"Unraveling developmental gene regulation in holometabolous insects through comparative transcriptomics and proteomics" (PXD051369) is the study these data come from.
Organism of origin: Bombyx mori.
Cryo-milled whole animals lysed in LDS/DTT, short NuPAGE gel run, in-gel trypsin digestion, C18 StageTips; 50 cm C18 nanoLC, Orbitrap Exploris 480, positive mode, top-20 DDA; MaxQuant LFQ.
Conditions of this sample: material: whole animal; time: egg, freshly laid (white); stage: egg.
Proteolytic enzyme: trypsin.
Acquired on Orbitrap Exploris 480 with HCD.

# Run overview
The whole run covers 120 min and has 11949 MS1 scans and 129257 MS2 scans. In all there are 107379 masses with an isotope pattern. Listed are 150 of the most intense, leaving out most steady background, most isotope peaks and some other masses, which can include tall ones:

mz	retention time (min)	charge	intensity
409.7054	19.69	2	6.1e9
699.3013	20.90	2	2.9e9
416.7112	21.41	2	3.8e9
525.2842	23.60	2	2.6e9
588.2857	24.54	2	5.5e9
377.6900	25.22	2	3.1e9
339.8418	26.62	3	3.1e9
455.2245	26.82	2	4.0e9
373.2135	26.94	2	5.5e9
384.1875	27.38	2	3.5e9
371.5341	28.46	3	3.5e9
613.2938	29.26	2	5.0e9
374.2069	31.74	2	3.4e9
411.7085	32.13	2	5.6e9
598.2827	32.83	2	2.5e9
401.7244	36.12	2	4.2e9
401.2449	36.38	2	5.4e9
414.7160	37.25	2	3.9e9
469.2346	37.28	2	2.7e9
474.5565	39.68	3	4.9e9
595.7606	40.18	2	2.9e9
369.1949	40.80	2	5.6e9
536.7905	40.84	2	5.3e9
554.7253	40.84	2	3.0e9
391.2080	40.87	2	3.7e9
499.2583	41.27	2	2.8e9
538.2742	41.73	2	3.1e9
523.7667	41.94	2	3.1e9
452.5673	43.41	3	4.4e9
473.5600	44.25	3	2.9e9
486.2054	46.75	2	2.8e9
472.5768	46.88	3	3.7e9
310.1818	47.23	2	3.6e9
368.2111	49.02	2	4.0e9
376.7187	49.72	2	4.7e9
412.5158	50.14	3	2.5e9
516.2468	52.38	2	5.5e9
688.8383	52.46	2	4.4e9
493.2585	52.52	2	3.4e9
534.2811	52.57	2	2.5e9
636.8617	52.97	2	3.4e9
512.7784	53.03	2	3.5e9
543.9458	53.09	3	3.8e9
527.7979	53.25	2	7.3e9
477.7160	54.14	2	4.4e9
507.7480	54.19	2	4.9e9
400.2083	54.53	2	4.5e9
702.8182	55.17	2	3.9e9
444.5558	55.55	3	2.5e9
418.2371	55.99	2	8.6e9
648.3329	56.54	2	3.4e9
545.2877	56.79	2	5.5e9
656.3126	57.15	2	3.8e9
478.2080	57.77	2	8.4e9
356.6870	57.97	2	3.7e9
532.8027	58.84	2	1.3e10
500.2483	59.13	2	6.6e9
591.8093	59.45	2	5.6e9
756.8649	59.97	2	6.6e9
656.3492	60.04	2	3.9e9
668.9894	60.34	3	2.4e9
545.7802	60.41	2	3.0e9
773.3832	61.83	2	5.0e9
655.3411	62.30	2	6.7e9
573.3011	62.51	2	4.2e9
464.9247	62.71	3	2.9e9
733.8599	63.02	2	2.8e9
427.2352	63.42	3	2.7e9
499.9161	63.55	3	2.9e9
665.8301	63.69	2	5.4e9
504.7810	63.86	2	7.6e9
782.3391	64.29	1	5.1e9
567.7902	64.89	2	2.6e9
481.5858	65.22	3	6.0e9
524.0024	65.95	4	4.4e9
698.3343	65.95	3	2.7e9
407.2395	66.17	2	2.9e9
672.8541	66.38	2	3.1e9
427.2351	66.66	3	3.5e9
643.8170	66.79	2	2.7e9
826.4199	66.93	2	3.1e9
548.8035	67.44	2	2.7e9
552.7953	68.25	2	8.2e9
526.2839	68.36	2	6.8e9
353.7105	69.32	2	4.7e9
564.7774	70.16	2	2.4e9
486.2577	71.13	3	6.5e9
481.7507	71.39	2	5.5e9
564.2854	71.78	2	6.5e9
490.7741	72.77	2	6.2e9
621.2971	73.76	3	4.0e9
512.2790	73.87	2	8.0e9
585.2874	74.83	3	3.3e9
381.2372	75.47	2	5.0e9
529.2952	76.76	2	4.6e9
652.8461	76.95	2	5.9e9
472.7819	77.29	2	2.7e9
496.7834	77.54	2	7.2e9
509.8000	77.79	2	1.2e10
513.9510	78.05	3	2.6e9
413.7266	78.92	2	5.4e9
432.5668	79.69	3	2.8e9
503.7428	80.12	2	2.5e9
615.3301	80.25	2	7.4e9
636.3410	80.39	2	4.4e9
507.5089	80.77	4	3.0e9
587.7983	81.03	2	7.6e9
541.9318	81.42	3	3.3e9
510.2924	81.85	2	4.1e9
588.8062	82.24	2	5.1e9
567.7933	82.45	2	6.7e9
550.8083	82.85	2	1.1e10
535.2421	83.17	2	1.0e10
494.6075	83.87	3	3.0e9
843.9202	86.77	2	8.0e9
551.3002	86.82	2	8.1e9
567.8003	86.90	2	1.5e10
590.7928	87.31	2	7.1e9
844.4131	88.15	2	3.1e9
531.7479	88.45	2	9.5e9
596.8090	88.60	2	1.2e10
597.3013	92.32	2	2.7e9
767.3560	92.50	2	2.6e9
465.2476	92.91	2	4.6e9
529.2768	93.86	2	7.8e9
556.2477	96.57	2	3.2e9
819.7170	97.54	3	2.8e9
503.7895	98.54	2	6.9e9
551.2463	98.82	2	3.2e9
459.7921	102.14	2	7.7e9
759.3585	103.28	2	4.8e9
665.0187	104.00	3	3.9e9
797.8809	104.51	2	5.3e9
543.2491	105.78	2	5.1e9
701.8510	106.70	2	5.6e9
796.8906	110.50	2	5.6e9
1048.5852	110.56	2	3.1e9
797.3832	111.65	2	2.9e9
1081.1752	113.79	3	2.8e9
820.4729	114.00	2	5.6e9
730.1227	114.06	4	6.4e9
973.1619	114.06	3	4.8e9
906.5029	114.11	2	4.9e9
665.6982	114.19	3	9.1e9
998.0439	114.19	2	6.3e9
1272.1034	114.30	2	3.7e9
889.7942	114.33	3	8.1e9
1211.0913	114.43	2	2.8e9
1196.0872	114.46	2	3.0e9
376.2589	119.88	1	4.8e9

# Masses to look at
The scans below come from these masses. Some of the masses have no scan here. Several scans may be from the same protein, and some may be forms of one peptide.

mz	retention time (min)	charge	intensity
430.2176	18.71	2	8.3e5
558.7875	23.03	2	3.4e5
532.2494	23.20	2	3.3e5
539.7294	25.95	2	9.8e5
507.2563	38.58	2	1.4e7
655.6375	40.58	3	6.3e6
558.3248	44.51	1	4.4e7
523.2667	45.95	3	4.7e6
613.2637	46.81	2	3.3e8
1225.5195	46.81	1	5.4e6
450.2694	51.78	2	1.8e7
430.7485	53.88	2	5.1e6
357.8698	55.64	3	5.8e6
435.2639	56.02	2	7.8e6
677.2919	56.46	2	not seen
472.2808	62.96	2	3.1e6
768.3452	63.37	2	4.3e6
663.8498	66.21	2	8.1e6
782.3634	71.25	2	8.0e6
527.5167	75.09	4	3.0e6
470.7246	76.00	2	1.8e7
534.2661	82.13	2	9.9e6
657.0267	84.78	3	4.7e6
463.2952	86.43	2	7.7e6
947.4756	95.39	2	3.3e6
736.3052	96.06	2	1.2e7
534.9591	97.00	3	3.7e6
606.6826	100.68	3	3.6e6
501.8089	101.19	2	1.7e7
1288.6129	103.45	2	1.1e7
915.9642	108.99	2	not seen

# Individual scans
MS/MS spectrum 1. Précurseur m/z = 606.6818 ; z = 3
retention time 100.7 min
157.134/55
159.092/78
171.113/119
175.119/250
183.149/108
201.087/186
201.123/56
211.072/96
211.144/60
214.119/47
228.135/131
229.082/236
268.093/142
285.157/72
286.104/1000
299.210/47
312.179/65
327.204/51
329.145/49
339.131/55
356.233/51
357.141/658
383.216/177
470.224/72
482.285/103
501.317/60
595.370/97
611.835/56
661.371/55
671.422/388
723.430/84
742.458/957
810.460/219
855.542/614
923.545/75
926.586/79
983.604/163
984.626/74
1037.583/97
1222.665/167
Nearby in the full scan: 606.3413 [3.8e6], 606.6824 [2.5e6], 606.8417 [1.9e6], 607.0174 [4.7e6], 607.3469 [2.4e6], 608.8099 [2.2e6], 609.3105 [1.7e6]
Best match: LGVGGLVGQNLSQLVAHR
Posterior probability: 0.98
Protein: non-specific serine/threonine protein kinase (A0A8R2R9G5)
Annotated peaks: 171.113: b2; 175.119: y1; 214.119: internal GVG; 228.135: internal GGL; 285.157: internal VGQ; 299.210: a4; 312.179: y2; 327.204: b4; 383.216: y3; 482.285: y4; 595.370: y5; 611.835: y11^2; 661.371: y12^2; 723.430: y6; 810.460: y7; 923.545: y8; 1037.583: y9; 1222.665: y11

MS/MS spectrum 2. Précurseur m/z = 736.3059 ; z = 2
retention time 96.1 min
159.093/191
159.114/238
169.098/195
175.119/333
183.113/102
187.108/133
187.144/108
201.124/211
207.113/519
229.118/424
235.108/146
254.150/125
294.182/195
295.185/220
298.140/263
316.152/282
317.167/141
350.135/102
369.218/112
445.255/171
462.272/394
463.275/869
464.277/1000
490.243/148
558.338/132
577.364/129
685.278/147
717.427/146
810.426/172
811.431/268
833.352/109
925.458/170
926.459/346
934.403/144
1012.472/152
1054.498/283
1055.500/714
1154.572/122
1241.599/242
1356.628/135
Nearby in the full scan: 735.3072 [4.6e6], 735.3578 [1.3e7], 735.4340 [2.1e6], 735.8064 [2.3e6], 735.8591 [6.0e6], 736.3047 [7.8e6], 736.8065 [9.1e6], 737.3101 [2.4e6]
Best match: SFDWTFC[Carbamidomethyl]TDYK picked at isotope +2
Posterior probability: 0.65
Protein: TIP41-like protein (A0A8R2M0A0), if the peptide is right
Annotated peaks: 159.093: immonium W; 207.113: a2; 235.108: b2; 350.135: b3; 833.352: y6; 934.403: y7

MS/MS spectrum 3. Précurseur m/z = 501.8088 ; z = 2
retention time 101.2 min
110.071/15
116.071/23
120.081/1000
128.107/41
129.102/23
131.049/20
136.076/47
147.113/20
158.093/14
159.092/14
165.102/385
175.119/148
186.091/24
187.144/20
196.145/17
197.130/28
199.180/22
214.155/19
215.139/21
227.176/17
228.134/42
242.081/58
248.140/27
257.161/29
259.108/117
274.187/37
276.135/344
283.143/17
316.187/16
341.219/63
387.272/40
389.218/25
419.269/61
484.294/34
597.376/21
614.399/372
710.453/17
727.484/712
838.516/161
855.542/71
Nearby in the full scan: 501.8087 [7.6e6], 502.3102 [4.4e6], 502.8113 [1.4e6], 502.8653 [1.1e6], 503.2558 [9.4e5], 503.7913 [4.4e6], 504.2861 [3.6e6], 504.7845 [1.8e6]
Best match: FQILNLVR
Posterior probability: 0.99
Protein: Immediate early response 3-interacting protein 1 (A0A8R2M6B0)
Annotated peaks: 120.081: immonium F; 158.093: y1-NH3; 175.119: y1; 199.180: internal IL-CO; 227.176: internal IL; 228.134: internal LN; 248.140: a2; 257.161: y2-NH3; 259.108: b2-NH3; 274.187: y2; 276.135: b2; 341.219: internal ILN; 387.272: y3; 389.218: b3; 484.294: b4-H2O; 597.376: y5-NH3; 614.399: y5; 710.453: y6-NH3; 727.484: y6; 838.516: y7-NH3; 855.542: y7

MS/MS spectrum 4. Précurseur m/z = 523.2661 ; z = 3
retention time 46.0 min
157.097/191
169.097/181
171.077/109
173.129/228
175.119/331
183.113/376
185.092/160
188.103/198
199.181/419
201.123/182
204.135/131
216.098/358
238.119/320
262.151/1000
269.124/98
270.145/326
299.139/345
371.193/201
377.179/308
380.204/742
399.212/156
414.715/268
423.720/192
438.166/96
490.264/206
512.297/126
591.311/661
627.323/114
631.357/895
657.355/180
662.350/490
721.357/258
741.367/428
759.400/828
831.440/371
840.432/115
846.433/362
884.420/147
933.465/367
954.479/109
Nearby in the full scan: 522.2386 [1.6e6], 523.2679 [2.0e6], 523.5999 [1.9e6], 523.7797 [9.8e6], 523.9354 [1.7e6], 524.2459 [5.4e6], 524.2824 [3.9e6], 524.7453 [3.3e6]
Best match: IIGSGGENVNDISHR
Posterior probability: 0.99
Protein: Tudor and KH domain-containing protein homolog (PAPI, H9JD76)
Annotated peaks: 175.119: y1; 199.181: a2; 399.212: y3; 512.297: y4; 627.323: y5; 741.367: y6; 840.432: y7; 954.479: y8

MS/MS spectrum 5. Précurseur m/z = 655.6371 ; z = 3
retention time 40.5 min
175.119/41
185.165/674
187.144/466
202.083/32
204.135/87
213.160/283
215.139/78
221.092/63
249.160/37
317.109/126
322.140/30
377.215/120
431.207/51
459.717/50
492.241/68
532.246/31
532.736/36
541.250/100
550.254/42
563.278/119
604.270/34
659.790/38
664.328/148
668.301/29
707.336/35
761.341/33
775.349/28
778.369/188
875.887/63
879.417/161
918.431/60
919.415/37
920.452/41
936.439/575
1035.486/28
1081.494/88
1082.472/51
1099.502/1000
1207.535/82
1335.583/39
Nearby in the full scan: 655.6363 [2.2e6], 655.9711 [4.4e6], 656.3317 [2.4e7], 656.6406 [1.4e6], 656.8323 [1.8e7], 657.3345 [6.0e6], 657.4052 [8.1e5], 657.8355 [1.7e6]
Best match: no reliable match

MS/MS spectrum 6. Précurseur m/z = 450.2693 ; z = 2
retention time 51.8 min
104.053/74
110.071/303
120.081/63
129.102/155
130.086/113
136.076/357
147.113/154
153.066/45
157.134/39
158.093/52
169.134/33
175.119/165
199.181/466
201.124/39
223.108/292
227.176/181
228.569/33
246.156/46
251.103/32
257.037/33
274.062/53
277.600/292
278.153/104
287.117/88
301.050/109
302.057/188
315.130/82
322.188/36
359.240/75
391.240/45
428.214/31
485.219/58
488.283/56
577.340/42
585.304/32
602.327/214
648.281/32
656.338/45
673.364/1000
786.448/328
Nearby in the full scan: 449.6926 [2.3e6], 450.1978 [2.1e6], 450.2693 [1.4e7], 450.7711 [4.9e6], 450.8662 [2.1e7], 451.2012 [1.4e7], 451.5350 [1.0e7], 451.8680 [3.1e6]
Best match: ILANEIAR
Posterior probability: 0.99
Protein: Cuticle protein (101737341, A0A8R2APN8)
Annotated peaks: 158.093: y1-NH3; 175.119: y1; 199.181: a2; 227.176: b2; 246.156: y2; 315.130: internal ANE; 359.240: y3; 428.214: internal LANE; 488.283: y4; 585.304: y5-NH3; 602.327: y5; 656.338: y6-NH3; 673.364: y6; 786.448: y7

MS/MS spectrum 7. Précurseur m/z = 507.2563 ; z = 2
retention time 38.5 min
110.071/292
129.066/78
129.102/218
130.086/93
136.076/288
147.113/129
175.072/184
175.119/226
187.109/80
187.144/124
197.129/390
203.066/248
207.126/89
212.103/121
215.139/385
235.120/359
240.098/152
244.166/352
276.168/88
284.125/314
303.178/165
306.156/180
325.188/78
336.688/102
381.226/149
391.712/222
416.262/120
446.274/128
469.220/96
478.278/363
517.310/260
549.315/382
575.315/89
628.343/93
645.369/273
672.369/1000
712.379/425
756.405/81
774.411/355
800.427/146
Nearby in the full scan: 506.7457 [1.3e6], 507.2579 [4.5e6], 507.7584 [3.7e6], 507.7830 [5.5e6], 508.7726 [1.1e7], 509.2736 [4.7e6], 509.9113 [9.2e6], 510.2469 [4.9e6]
Best match: ATEHEASLR
Posterior probability: 0.80
Protein: Uncharacterized protein (A0A8R2R7G4), if the peptide is right
Annotated peaks: 110.071: immonium H; 175.119: y1; 284.125: b3-H2O; 446.274: y4; 575.315: y5; 712.379: y6

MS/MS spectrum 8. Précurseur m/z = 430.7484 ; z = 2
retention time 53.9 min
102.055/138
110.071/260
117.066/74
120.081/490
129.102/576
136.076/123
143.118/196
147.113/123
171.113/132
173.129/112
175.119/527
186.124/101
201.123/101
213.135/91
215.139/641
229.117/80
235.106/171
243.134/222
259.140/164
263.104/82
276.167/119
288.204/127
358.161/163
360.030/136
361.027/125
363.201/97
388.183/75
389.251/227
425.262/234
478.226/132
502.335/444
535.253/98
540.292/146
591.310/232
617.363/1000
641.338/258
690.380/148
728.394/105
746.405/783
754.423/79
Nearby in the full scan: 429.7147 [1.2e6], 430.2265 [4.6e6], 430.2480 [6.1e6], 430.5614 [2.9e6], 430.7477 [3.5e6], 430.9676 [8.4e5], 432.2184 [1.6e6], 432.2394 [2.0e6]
Best match: IEDIITR picked at isotope +1
Posterior probability: 0.90
Annotated peaks: 102.055: immonium E; 175.119: y1; 201.123: internal DI-CO; 215.139: a2; 229.117: internal DI; 243.134: b2; 259.140: y2-NH3; 276.167: y2; 358.161: b3; 389.251: y3; 502.335: y4; 617.363: y5; 728.394: y6-H2O; 746.405: y6
Likely co-fragmented peptide: SGKDFLTDHLR/3 at m/z 430.23, with 288.204: y2; 388.183: b4; 425.262: y3; 535.253: b5; 540.292: y4; 641.338: y5; 754.423: y6

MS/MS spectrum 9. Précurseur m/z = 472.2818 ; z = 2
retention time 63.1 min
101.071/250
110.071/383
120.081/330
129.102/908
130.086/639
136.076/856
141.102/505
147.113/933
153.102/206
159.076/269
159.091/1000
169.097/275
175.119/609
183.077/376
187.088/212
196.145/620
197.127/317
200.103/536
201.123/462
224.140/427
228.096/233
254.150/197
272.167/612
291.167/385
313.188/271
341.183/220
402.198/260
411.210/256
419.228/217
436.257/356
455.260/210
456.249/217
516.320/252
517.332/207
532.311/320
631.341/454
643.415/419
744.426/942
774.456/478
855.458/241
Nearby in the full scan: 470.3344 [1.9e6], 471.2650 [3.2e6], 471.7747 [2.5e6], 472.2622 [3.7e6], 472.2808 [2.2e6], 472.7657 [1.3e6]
Best match: APMAIQAIK picked at isotope +1
Posterior probability: 0.90
Protein: Cuticle protein (101737341, A0A8R2APN8)
Annotated peaks: 101.071: immonium Q; 129.102: y1-H2O; 130.086: y1-NH3; 141.102: a2; 147.113: y1; 169.097: b2; 313.188: internal AIQ; 436.257: y8^2; 643.415: y6; 774.456: y7

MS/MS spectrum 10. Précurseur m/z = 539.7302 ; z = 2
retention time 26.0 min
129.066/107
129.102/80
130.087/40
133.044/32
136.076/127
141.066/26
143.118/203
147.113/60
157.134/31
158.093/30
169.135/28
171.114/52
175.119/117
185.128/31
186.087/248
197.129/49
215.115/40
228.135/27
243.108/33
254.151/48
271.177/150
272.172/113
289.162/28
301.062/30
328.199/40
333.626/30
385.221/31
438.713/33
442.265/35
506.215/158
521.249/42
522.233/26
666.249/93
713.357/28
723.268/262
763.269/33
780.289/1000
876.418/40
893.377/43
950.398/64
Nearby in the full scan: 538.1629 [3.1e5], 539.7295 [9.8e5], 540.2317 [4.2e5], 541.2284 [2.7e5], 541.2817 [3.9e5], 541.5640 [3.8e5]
Best match: GAGLGGC[Carbamidomethyl]GC[Carbamidomethyl]GGR
Posterior probability: 0.99
Protein: Chorion class B (BmCho-121, A0A0K2S372)
Annotated peaks: 129.066: b2; 133.044: immonium C(cam); 143.118: internal GL-CO; 158.093: a3; 171.114: internal GL; 175.119: y1; 186.087: b3; 215.115: y2-NH3; 228.135: internal GLG; 289.162: y3; 333.626: y6^2; 506.215: y5; 666.249: y6; 723.268: y7; 763.269: y8-NH3; 780.289: y8; 893.377: y9; 950.398: y10

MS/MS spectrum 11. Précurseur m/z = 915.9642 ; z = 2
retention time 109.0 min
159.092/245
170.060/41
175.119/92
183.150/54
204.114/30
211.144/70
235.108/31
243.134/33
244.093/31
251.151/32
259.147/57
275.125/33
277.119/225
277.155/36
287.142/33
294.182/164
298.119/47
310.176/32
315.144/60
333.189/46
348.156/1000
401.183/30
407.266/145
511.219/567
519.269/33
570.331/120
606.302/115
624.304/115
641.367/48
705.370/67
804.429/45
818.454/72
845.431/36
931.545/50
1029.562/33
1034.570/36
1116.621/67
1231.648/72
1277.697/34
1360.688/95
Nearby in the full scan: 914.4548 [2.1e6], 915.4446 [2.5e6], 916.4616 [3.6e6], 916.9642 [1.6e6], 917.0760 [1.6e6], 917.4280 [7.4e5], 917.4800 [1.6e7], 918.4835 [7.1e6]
Best match: GVWQEDGQLLVSWASR
Posterior probability: 0.99
Protein: Transmembrane protein 179 (101743928, A0A8R2C5S7)
Annotated peaks: 159.092: immonium W; 175.119: y1; 333.189: y3; 519.269: y4; 606.302: y5; 705.370: y6; 818.454: y7; 931.545: y8; 1116.621: y10; 1231.648: y11; 1360.688: y12

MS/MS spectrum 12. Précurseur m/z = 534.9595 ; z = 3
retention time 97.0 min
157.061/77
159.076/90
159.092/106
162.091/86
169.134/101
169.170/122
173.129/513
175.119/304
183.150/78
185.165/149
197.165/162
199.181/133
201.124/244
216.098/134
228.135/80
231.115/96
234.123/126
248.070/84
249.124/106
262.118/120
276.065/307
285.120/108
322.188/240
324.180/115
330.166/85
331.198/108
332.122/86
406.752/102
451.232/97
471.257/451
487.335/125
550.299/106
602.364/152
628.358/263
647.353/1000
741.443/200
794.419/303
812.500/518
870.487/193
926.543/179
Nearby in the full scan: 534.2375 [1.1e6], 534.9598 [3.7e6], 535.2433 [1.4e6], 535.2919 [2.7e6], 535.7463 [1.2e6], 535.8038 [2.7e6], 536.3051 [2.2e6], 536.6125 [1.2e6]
Best match: SGASINFNPLDALKR
Posterior probability: 0.90
Protein: TIP41-like protein (A0A8R2M0A0)
Annotated peaks: 175.119: y1; 216.098: b3; 285.120: b4-H2O; 406.752: y7^2; 487.335: y4; 602.364: y5; 812.500: y7; 926.543: y8

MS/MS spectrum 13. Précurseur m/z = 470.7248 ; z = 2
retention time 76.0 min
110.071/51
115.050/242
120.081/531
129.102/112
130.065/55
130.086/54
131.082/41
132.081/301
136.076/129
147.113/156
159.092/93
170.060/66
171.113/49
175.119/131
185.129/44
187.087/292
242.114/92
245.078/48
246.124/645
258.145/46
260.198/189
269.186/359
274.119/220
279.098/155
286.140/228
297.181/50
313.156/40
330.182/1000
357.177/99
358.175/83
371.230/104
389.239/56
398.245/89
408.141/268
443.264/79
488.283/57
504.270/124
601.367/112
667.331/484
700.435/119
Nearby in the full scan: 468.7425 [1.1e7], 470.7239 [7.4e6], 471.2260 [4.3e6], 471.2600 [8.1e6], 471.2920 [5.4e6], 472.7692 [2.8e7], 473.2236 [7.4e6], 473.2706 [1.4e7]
Best match: SWYDELK
Posterior probability: 0.99
Protein: Translocator protein (732875, A0A8R2GBM3)
Annotated peaks: 129.102: y1-H2O; 130.086: y1-NH3; 136.076: immonium Y; 147.113: y1; 159.092: immonium W; 246.124: a2; 260.198: y2; 274.119: b2; 371.230: y3-H2O; 389.239: y3; 408.141: internal YDE; 504.270: y4; 667.331: y5

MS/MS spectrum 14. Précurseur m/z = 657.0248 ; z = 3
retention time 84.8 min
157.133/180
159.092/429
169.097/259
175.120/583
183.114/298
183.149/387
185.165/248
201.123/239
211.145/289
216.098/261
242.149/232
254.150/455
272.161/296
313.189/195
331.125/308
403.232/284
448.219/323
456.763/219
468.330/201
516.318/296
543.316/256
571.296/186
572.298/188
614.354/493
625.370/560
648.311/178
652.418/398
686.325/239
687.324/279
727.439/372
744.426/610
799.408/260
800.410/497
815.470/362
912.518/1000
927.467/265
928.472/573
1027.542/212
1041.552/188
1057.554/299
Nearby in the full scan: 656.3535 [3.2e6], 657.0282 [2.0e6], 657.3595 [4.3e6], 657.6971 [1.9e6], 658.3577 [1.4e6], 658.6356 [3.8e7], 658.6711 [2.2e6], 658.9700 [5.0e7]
Best match: RVIVPSQNM[Oxidation]FEPIAVPR
Posterior probability: 0.90
Protein: Cuticle protein (101737341, A0A8R2APN8)
Annotated peaks: 175.120: y1; 468.330: b4; 652.418: b6; 1041.552: b9; 1057.554: y9-H2O

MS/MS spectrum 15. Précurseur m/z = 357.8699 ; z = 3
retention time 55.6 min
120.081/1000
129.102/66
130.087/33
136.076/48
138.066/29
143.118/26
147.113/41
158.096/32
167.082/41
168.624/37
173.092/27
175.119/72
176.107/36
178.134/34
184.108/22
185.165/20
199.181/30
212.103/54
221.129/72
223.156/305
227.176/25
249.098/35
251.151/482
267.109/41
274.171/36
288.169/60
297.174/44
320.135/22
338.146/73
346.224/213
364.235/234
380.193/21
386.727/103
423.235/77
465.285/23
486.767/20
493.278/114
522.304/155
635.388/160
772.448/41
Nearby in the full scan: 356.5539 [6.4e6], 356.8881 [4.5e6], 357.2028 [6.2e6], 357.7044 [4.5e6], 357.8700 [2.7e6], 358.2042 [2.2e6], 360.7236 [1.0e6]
Best match: VAEHLVTFR
Posterior probability: 0.99
Protein: Tudor and KH domain-containing protein homolog (PAPI, H9JD76)
Annotated peaks: 120.081: immonium F; 143.118: a2; 175.119: y1; 223.156: internal HL-CO; 249.098: internal EH-H2O; 251.151: internal HL; 267.109: internal EH; 320.135: internal AEH-H2O; 338.146: internal AEH; 380.193: internal EHL; 386.727: y6^2; 423.235: y3; 486.767: y8^2; 522.304: y4; 635.388: y5; 772.448: y6

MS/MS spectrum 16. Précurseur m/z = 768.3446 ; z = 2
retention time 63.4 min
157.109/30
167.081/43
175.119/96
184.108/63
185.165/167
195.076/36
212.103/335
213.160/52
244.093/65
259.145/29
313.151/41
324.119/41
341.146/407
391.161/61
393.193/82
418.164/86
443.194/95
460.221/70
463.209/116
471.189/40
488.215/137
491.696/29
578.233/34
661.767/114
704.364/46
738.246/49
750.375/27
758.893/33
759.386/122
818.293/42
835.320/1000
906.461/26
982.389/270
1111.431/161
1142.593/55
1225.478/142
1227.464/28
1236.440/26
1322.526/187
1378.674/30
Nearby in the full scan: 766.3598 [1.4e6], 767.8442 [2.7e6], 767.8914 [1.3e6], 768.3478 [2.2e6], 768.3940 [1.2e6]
Best match: VLPNEFPC[Carbamidomethyl]DC[Carbamidomethyl]QR picked at isotope +1
Posterior probability: 0.99
Protein: Cuticle protein (101737341, A0A8R2APN8)
Annotated peaks: 157.109: y1-H2O; 175.119: y1; 184.108: internal PN-CO; 185.165: a2; 212.103: internal PN; 213.160: b2; 244.093: internal NE; 341.146: internal PNE; 391.161: internal NEF; 418.164: y6^2; 463.209: y3; 488.215: internal PNEF; 491.696: y7^2; 578.233: y4; 661.767: y10^2; 818.293: y6-NH3; 835.320: y6; 982.389: y7; 1111.431: y8; 1225.478: y9; 1322.526: y10

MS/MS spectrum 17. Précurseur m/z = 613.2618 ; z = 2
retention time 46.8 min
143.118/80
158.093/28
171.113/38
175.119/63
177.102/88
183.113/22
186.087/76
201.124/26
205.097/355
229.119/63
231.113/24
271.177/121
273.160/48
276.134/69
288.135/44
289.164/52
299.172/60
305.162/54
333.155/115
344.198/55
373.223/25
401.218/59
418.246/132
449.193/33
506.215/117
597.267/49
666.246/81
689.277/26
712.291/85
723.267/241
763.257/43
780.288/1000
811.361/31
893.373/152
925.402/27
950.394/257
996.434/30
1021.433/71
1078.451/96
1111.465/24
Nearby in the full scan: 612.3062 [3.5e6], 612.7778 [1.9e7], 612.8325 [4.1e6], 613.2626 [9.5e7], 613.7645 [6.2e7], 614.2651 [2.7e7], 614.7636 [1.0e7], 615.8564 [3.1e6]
Against scan 10, the neutral mass is about 147.06 Da heavier. The peaks in common include that scan's y1, y3, y5, y6, y7, y8, y9 and y10. Shifted by that mass: that scan's b2 to 276.134 (b3 here), b3 to 333.155 (b4 here).
Best match: FGAGLGGC[Carbamidomethyl]GC[Carbamidomethyl]GGR
Posterior probability: 0.99
Protein: Chorion class B (BmCho-121, A0A0K2S372)
Annotated peaks: 143.118: internal GL-CO; 158.093: y1-NH3; 171.113: internal GL; 175.119: y1; 177.102: a2; 186.087: internal GAG; 205.097: b2; 276.134: b3; 289.164: y3; 299.172: internal GAGL; 305.162: a4; 333.155: b4; 449.193: y4; 506.215: y5; 666.246: y6; 723.267: y7; 763.257: y8-NH3; 780.288: y8; 893.373: y9; 950.394: y10; 1021.433: y11; 1078.451: y12
Likely co-fragmented peptide: LDANVDSYGDR/2 at m/z 612.78, with 229.119: b2; 597.267: y5; 712.291: y6; 811.361: y7; 925.402: y8; 996.434: y9; 1111.465: y10

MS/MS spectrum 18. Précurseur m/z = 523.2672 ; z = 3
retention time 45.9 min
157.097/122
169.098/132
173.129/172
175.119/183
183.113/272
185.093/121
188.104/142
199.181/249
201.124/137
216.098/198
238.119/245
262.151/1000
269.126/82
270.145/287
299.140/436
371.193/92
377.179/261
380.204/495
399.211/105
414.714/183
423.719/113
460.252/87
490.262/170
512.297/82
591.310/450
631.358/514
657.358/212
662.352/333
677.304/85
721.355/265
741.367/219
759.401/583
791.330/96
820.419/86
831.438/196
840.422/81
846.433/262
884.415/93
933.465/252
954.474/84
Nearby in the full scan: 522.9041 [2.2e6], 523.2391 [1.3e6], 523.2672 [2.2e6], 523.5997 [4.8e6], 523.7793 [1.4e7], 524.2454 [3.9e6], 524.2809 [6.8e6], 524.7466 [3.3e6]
The same precursor as scan 4 and at about the same time. Shared peaks include scan 4's y1, y3, y4, y6, y7 and y8.
Best match: IIGSGGENVNDISHR
Posterior probability: 0.90
Protein: Tudor and KH domain-containing protein homolog (PAPI, H9JD76)
Annotated peaks: 175.119: y1; 199.181: a2; 371.193: y6^2; 399.211: y3; 512.297: y4; 741.367: y6; 840.422: y7; 954.474: y8

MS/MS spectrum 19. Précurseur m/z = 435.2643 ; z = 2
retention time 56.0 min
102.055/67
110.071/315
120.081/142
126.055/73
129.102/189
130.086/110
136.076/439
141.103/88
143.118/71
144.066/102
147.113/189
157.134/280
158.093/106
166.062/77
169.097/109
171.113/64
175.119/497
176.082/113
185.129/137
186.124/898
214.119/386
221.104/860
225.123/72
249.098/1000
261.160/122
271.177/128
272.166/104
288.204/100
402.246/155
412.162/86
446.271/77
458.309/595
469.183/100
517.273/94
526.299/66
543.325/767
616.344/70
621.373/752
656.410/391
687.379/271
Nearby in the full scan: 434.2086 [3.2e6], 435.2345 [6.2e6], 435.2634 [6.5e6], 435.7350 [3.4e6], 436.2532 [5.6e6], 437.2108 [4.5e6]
Best match: NVLPTVAR
Posterior probability: 0.99
Protein: Surfeit 4-like protein (Q2F649)
Annotated peaks: 158.093: y1-NH3; 175.119: y1; 186.124: a2; 214.119: b2; 272.166: y5^2; 446.271: y4; 526.299: y5-NH3; 543.325: y5; 656.410: y6

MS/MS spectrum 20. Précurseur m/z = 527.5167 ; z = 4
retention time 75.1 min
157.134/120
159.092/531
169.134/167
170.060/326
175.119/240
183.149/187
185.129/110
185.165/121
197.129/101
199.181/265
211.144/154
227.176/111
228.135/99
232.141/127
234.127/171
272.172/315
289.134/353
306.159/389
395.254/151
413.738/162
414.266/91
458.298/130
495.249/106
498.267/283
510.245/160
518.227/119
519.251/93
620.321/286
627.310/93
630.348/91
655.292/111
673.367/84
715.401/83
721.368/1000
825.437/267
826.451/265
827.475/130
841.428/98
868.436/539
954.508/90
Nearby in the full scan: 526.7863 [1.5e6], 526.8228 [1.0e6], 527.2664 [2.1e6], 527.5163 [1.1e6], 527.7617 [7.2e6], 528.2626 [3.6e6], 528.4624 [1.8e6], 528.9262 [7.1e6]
Best match: LPLLQHDGFSAYHEPEPR picked at isotope +1
Posterior probability: 0.90
Protein: non-specific serine/threonine protein kinase (A0A8R2R9G5)
Annotated peaks: 175.119: y1; 183.149: a2; 211.144: b2; 272.172: y2; 498.267: y4; 627.310: y5

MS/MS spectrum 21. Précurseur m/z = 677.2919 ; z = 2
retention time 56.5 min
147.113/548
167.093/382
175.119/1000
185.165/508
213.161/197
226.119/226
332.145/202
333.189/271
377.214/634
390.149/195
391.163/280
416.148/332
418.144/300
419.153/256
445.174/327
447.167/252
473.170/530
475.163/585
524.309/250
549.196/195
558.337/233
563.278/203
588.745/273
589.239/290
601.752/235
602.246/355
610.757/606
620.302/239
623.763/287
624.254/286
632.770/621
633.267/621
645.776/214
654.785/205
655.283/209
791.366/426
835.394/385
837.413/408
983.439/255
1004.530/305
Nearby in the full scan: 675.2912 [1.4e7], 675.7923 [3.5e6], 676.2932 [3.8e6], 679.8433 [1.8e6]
Best match: no confident match

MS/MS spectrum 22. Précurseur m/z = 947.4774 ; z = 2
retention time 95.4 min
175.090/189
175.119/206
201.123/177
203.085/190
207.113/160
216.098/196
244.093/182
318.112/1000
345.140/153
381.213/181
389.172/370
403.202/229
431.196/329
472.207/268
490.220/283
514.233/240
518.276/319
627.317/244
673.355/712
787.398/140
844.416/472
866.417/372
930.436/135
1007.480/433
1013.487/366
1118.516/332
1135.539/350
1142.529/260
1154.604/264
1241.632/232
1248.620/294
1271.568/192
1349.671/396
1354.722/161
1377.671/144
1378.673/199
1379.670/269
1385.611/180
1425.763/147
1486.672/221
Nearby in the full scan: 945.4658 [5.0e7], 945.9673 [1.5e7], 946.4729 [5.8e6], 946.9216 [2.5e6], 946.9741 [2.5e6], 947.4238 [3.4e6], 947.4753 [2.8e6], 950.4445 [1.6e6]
Best match: AMDLLTIQYGNPSNVEK picked at isotope +1
Posterior probability: 0.99
Protein: Guanine nucleotide-binding protein subunit alpha (692442, Q76FN3)
Annotated peaks: 175.090: a2; 203.085: b2; 318.112: b3; 403.202: a4; 431.196: b4; 627.317: b6-H2O; 673.355: y6; 787.398: y7; 844.416: y8; 1007.480: y9; 1118.516: y10-NH3; 1135.539: y10; 1248.620: y11; 1349.671: y12

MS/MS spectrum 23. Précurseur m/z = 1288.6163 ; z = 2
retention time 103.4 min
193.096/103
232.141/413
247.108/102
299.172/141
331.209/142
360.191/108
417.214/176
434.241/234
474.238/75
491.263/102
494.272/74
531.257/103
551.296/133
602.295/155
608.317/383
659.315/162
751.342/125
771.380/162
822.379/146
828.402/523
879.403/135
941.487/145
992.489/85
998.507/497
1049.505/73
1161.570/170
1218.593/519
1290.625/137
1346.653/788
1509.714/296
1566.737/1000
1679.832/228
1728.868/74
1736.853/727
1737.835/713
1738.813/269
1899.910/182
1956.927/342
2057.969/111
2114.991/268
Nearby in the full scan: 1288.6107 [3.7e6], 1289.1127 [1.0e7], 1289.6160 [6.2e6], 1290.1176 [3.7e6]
Best match: AGLGYGTGYGLGYGAGYGLGYGGYVGR
Posterior probability: 0.99
Protein: a variant or close relative of Chorion class B (BmCho-121, A0A0K2S372)
Annotated peaks: 232.141: y2; 299.172: b4; 331.209: y3; 494.272: y4; 551.296: y5; 602.295: b7-H2O; 608.317: y6; 659.315: b8-H2O; 771.380: y7; 822.379: b9-H2O; 828.402: y8; 879.403: b10-H2O; 941.487: y9; 992.489: b11-H2O; 998.507: y10; 1049.505: b12-H2O; 1161.570: y11; 1218.593: y12; 1346.653: y14; 1509.714: y15; 1566.737: y16; 1679.832: y17; 1736.853: y18; 1899.910: y19; 1956.927: y20; 2057.969: y21; 2114.991: y22

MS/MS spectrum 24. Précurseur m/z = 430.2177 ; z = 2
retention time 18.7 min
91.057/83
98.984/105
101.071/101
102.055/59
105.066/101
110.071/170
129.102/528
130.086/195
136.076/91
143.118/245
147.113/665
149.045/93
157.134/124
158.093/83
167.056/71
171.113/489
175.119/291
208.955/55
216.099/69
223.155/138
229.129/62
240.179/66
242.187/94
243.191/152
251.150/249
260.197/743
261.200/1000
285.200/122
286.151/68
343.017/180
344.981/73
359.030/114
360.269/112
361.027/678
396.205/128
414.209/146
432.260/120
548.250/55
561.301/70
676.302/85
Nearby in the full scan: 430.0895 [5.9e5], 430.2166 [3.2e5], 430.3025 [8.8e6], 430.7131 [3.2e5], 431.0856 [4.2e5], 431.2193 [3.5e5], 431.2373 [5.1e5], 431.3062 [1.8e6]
Best match: no confident match

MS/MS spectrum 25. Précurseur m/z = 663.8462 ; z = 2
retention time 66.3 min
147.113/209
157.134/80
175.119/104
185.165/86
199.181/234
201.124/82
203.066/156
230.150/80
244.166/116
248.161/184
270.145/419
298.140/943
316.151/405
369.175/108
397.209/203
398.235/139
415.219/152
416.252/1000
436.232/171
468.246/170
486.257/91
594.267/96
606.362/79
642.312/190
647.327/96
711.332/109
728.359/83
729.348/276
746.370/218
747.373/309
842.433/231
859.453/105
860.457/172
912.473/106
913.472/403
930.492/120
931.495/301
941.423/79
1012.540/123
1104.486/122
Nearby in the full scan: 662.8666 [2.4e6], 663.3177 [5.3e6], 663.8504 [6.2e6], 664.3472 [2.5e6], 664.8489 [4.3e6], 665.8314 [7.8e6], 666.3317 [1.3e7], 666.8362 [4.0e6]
Best match: unassigned

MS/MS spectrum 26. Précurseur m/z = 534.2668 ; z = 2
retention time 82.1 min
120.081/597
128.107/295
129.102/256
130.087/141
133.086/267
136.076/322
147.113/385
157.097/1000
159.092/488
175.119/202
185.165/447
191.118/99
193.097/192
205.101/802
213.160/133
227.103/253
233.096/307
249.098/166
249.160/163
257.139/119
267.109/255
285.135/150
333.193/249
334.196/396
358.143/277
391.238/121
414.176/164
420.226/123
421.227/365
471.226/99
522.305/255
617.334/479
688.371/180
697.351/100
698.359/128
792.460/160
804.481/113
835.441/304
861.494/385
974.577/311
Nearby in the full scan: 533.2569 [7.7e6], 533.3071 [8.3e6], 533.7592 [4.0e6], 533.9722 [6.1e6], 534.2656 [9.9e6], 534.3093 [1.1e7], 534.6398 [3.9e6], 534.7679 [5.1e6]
Best match: TMFAPEMIK
Posterior probability: 0.99
Protein: Cuticle protein (101737341, A0A8R2APN8)
Annotated peaks: 120.081: immonium F; 129.102: y1-H2O; 130.087: y1-NH3; 147.113: y1; 205.101: a2; 233.096: b2; 358.143: internal PEM; 391.238: y3; 471.226: internal PEMI; 617.334: y5; 688.371: y6; 835.441: y7

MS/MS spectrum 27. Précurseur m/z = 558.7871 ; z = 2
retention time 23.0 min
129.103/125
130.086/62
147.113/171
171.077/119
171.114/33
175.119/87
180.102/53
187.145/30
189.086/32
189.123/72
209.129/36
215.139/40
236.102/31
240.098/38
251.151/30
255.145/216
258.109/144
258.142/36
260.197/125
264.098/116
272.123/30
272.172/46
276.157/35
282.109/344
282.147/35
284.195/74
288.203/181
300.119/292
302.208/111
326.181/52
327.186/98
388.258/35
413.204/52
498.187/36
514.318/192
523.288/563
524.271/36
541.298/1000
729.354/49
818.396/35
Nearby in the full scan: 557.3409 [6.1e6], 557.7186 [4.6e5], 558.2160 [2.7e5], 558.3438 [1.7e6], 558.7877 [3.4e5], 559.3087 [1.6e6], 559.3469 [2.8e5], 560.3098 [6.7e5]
Best match: no confident match

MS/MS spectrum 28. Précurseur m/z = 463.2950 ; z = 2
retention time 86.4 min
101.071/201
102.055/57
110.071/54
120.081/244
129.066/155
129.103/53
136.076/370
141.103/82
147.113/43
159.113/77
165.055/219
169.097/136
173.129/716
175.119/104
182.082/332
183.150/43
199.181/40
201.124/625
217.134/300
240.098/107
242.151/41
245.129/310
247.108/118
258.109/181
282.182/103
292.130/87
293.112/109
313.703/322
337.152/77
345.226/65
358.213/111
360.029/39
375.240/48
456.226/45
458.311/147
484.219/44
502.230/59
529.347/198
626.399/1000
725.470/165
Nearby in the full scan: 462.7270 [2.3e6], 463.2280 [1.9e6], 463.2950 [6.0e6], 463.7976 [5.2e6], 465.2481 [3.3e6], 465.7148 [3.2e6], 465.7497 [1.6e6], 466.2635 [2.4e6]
Best match: SIVPALIGR
Posterior probability: 0.99
Protein: Tudor and KH domain-containing protein homolog (PAPI, H9JD76)
Annotated peaks: 141.103: internal PA-CO; 169.097: internal PA; 173.129: a2; 175.119: y1; 201.124: b2; 282.182: b3-H2O; 313.703: y6^2; 345.226: y3; 458.311: y4; 529.347: y5; 626.399: y6; 725.470: y7

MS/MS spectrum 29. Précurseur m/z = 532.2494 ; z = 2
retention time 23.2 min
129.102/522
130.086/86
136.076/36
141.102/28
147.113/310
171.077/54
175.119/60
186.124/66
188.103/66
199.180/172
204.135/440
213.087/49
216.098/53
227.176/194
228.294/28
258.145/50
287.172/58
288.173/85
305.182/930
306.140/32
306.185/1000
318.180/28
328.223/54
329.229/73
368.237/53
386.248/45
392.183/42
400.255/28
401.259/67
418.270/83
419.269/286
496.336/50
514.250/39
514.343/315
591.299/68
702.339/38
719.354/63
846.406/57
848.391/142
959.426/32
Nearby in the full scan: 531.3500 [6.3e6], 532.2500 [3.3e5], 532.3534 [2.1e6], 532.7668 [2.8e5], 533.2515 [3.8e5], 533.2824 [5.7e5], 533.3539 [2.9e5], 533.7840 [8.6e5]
Best match: NTEQEDSLK
Posterior probability: 0.85
Protein: guanylate kinase (693084, Q2F688)
Annotated peaks: 129.102: y1-H2O; 130.086: y1-NH3; 147.113: y1; 188.103: a2; 216.098: b2; 591.299: y5; 719.354: y6

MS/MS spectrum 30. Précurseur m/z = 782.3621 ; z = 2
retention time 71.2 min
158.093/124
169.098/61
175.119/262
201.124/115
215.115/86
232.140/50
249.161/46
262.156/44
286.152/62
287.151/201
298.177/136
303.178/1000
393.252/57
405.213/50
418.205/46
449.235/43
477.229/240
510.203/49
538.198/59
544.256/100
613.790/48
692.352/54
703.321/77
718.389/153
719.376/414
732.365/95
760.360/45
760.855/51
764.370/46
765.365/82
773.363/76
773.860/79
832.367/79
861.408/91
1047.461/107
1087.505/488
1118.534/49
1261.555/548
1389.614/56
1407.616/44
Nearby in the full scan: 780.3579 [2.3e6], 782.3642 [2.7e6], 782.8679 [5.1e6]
Best match: [Acetyl]-MFRPEETNVDAGR
Posterior probability: 0.99
Protein: TIP41-like protein (A0A8R2M0A0)
Annotated peaks: 158.093: y1-NH3; 175.119: y1; 215.115: y2-NH3; 232.140: y2; 286.152: y3-NH3; 303.178: y3; 418.205: y4; 449.235: a3; 477.229: b3; 544.256: y10^2; 613.790: y11-NH3^2; 703.321: b5; 732.365: y7; 773.363: prec-H2O^2; 773.860: prec-NH3^2; 832.367: b6; 861.408: y8; 1047.461: b8; 1087.505: y10; 1261.555: b10; 1389.614: b12

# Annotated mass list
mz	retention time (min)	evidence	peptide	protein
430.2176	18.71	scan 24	unknown	-
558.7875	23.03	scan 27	unknown	-
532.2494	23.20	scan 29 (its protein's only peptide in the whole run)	NTEQEDSLK	guanylate kinase (Q2F688) (rests on one peptide)
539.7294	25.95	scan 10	GAGLGGC[Carbamidomethyl]GC[Carbamidomethyl]GGR	BmCho-121
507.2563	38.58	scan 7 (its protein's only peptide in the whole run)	ATEHEASLR (uncertain)	Uncharacterized protein (A0A8R2R7G4), if the peptide is right (rests on one peptide)
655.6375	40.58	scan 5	unknown	-
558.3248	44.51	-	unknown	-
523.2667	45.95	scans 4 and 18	IIGSGGENVNDISHR	PAPI
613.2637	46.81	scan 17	FGAGLGGC[Carbamidomethyl]GC[Carbamidomethyl]GGR	BmCho-121
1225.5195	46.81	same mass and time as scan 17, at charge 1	FGAGLGGC[Carbamidomethyl]GC[Carbamidomethyl]GGR	BmCho-121
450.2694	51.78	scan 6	ILANEIAR	Cuticle protein (A0A8R2APN8)
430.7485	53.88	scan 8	IEDIITR picked at isotope +1	-
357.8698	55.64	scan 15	VAEHLVTFR	PAPI
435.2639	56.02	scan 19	NVLPTVAR	Surfeit 4-like protein (Q2F649)
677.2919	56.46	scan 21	unknown	-
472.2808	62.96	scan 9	APMAIQAIK picked at isotope +1	Cuticle protein (A0A8R2APN8)
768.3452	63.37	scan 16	VLPNEFPC[Carbamidomethyl]DC[Carbamidomethyl]QR picked at isotope +1	Cuticle protein (A0A8R2APN8)
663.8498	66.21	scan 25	unknown	-
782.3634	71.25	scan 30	[Acetyl]-MFRPEETNVDAGR	TIP41-like protein (A0A8R2M0A0)
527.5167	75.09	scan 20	LPLLQHDGFSAYHEPEPR picked at isotope +1	non-specific serine/threonine protein kinase (A0A8R2R9G5)
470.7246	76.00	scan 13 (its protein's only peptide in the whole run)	SWYDELK	Translocator protein (A0A8R2GBM3) (rests on one peptide)
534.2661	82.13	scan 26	TMFAPEMIK	Cuticle protein (A0A8R2APN8)
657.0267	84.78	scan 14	RVIVPSQNM[Oxidation]FEPIAVPR	Cuticle protein (A0A8R2APN8)
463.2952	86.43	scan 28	SIVPALIGR	PAPI
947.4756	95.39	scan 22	AMDLLTIQYGNPSNVEK picked at isotope +1	Guanine nucleotide-binding protein subunit alpha (Q76FN3)
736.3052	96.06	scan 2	SFDWTFC[Carbamidomethyl]TDYK picked at isotope +2 (uncertain)	TIP41-like protein (A0A8R2M0A0), if the peptide is right
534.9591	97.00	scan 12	SGASINFNPLDALKR	TIP41-like protein (A0A8R2M0A0)
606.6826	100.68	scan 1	LGVGGLVGQNLSQLVAHR	non-specific serine/threonine protein kinase (A0A8R2R9G5)
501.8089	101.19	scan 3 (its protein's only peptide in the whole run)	FQILNLVR	Immediate early response 3-interacting protein 1 (A0A8R2M6B0) (rests on one peptide)
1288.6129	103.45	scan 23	AGLGYGTGYGLGYGAGYGLGYGGYVGR	a variant or close relative of BmCho-121
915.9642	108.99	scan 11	GVWQEDGQLLVSWASR	Transmembrane protein 179 (A0A8R2C5S7)

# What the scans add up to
- Scans 1 and 20: 2 peptides of non-specific serine/threonine protein kinase (A0A8R2R9G5). These scans cover residues 1968-1985 and 2256-2273 of its 2338 residues.
- Scans 4, 15, 18 and 28: 3 peptides of Tudor and KH domain-containing protein homolog (PAPI, H9JD76). These scans cover residues 56-64, 134-148 and 164-172 of its 629 residues.
- Scans 6, 9, 14, 16 and 26: 5 peptides of Cuticle protein (101737341, A0A8R2APN8). These scans cover residues 42-50, 59-67, 70-86, 106-113 and 120-131 of its 220 residues.
- Scans 10, 17 and 23: 3 peptides of Chorion class B (BmCho-121, A0A0K2S372) or of its close relatives.
- Scans 12 and 30: 2 peptides of TIP41-like protein (A0A8R2M0A0). These scans cover residues 1-13 and 84-98 of its 274 residues. Scan 2 may belong here too.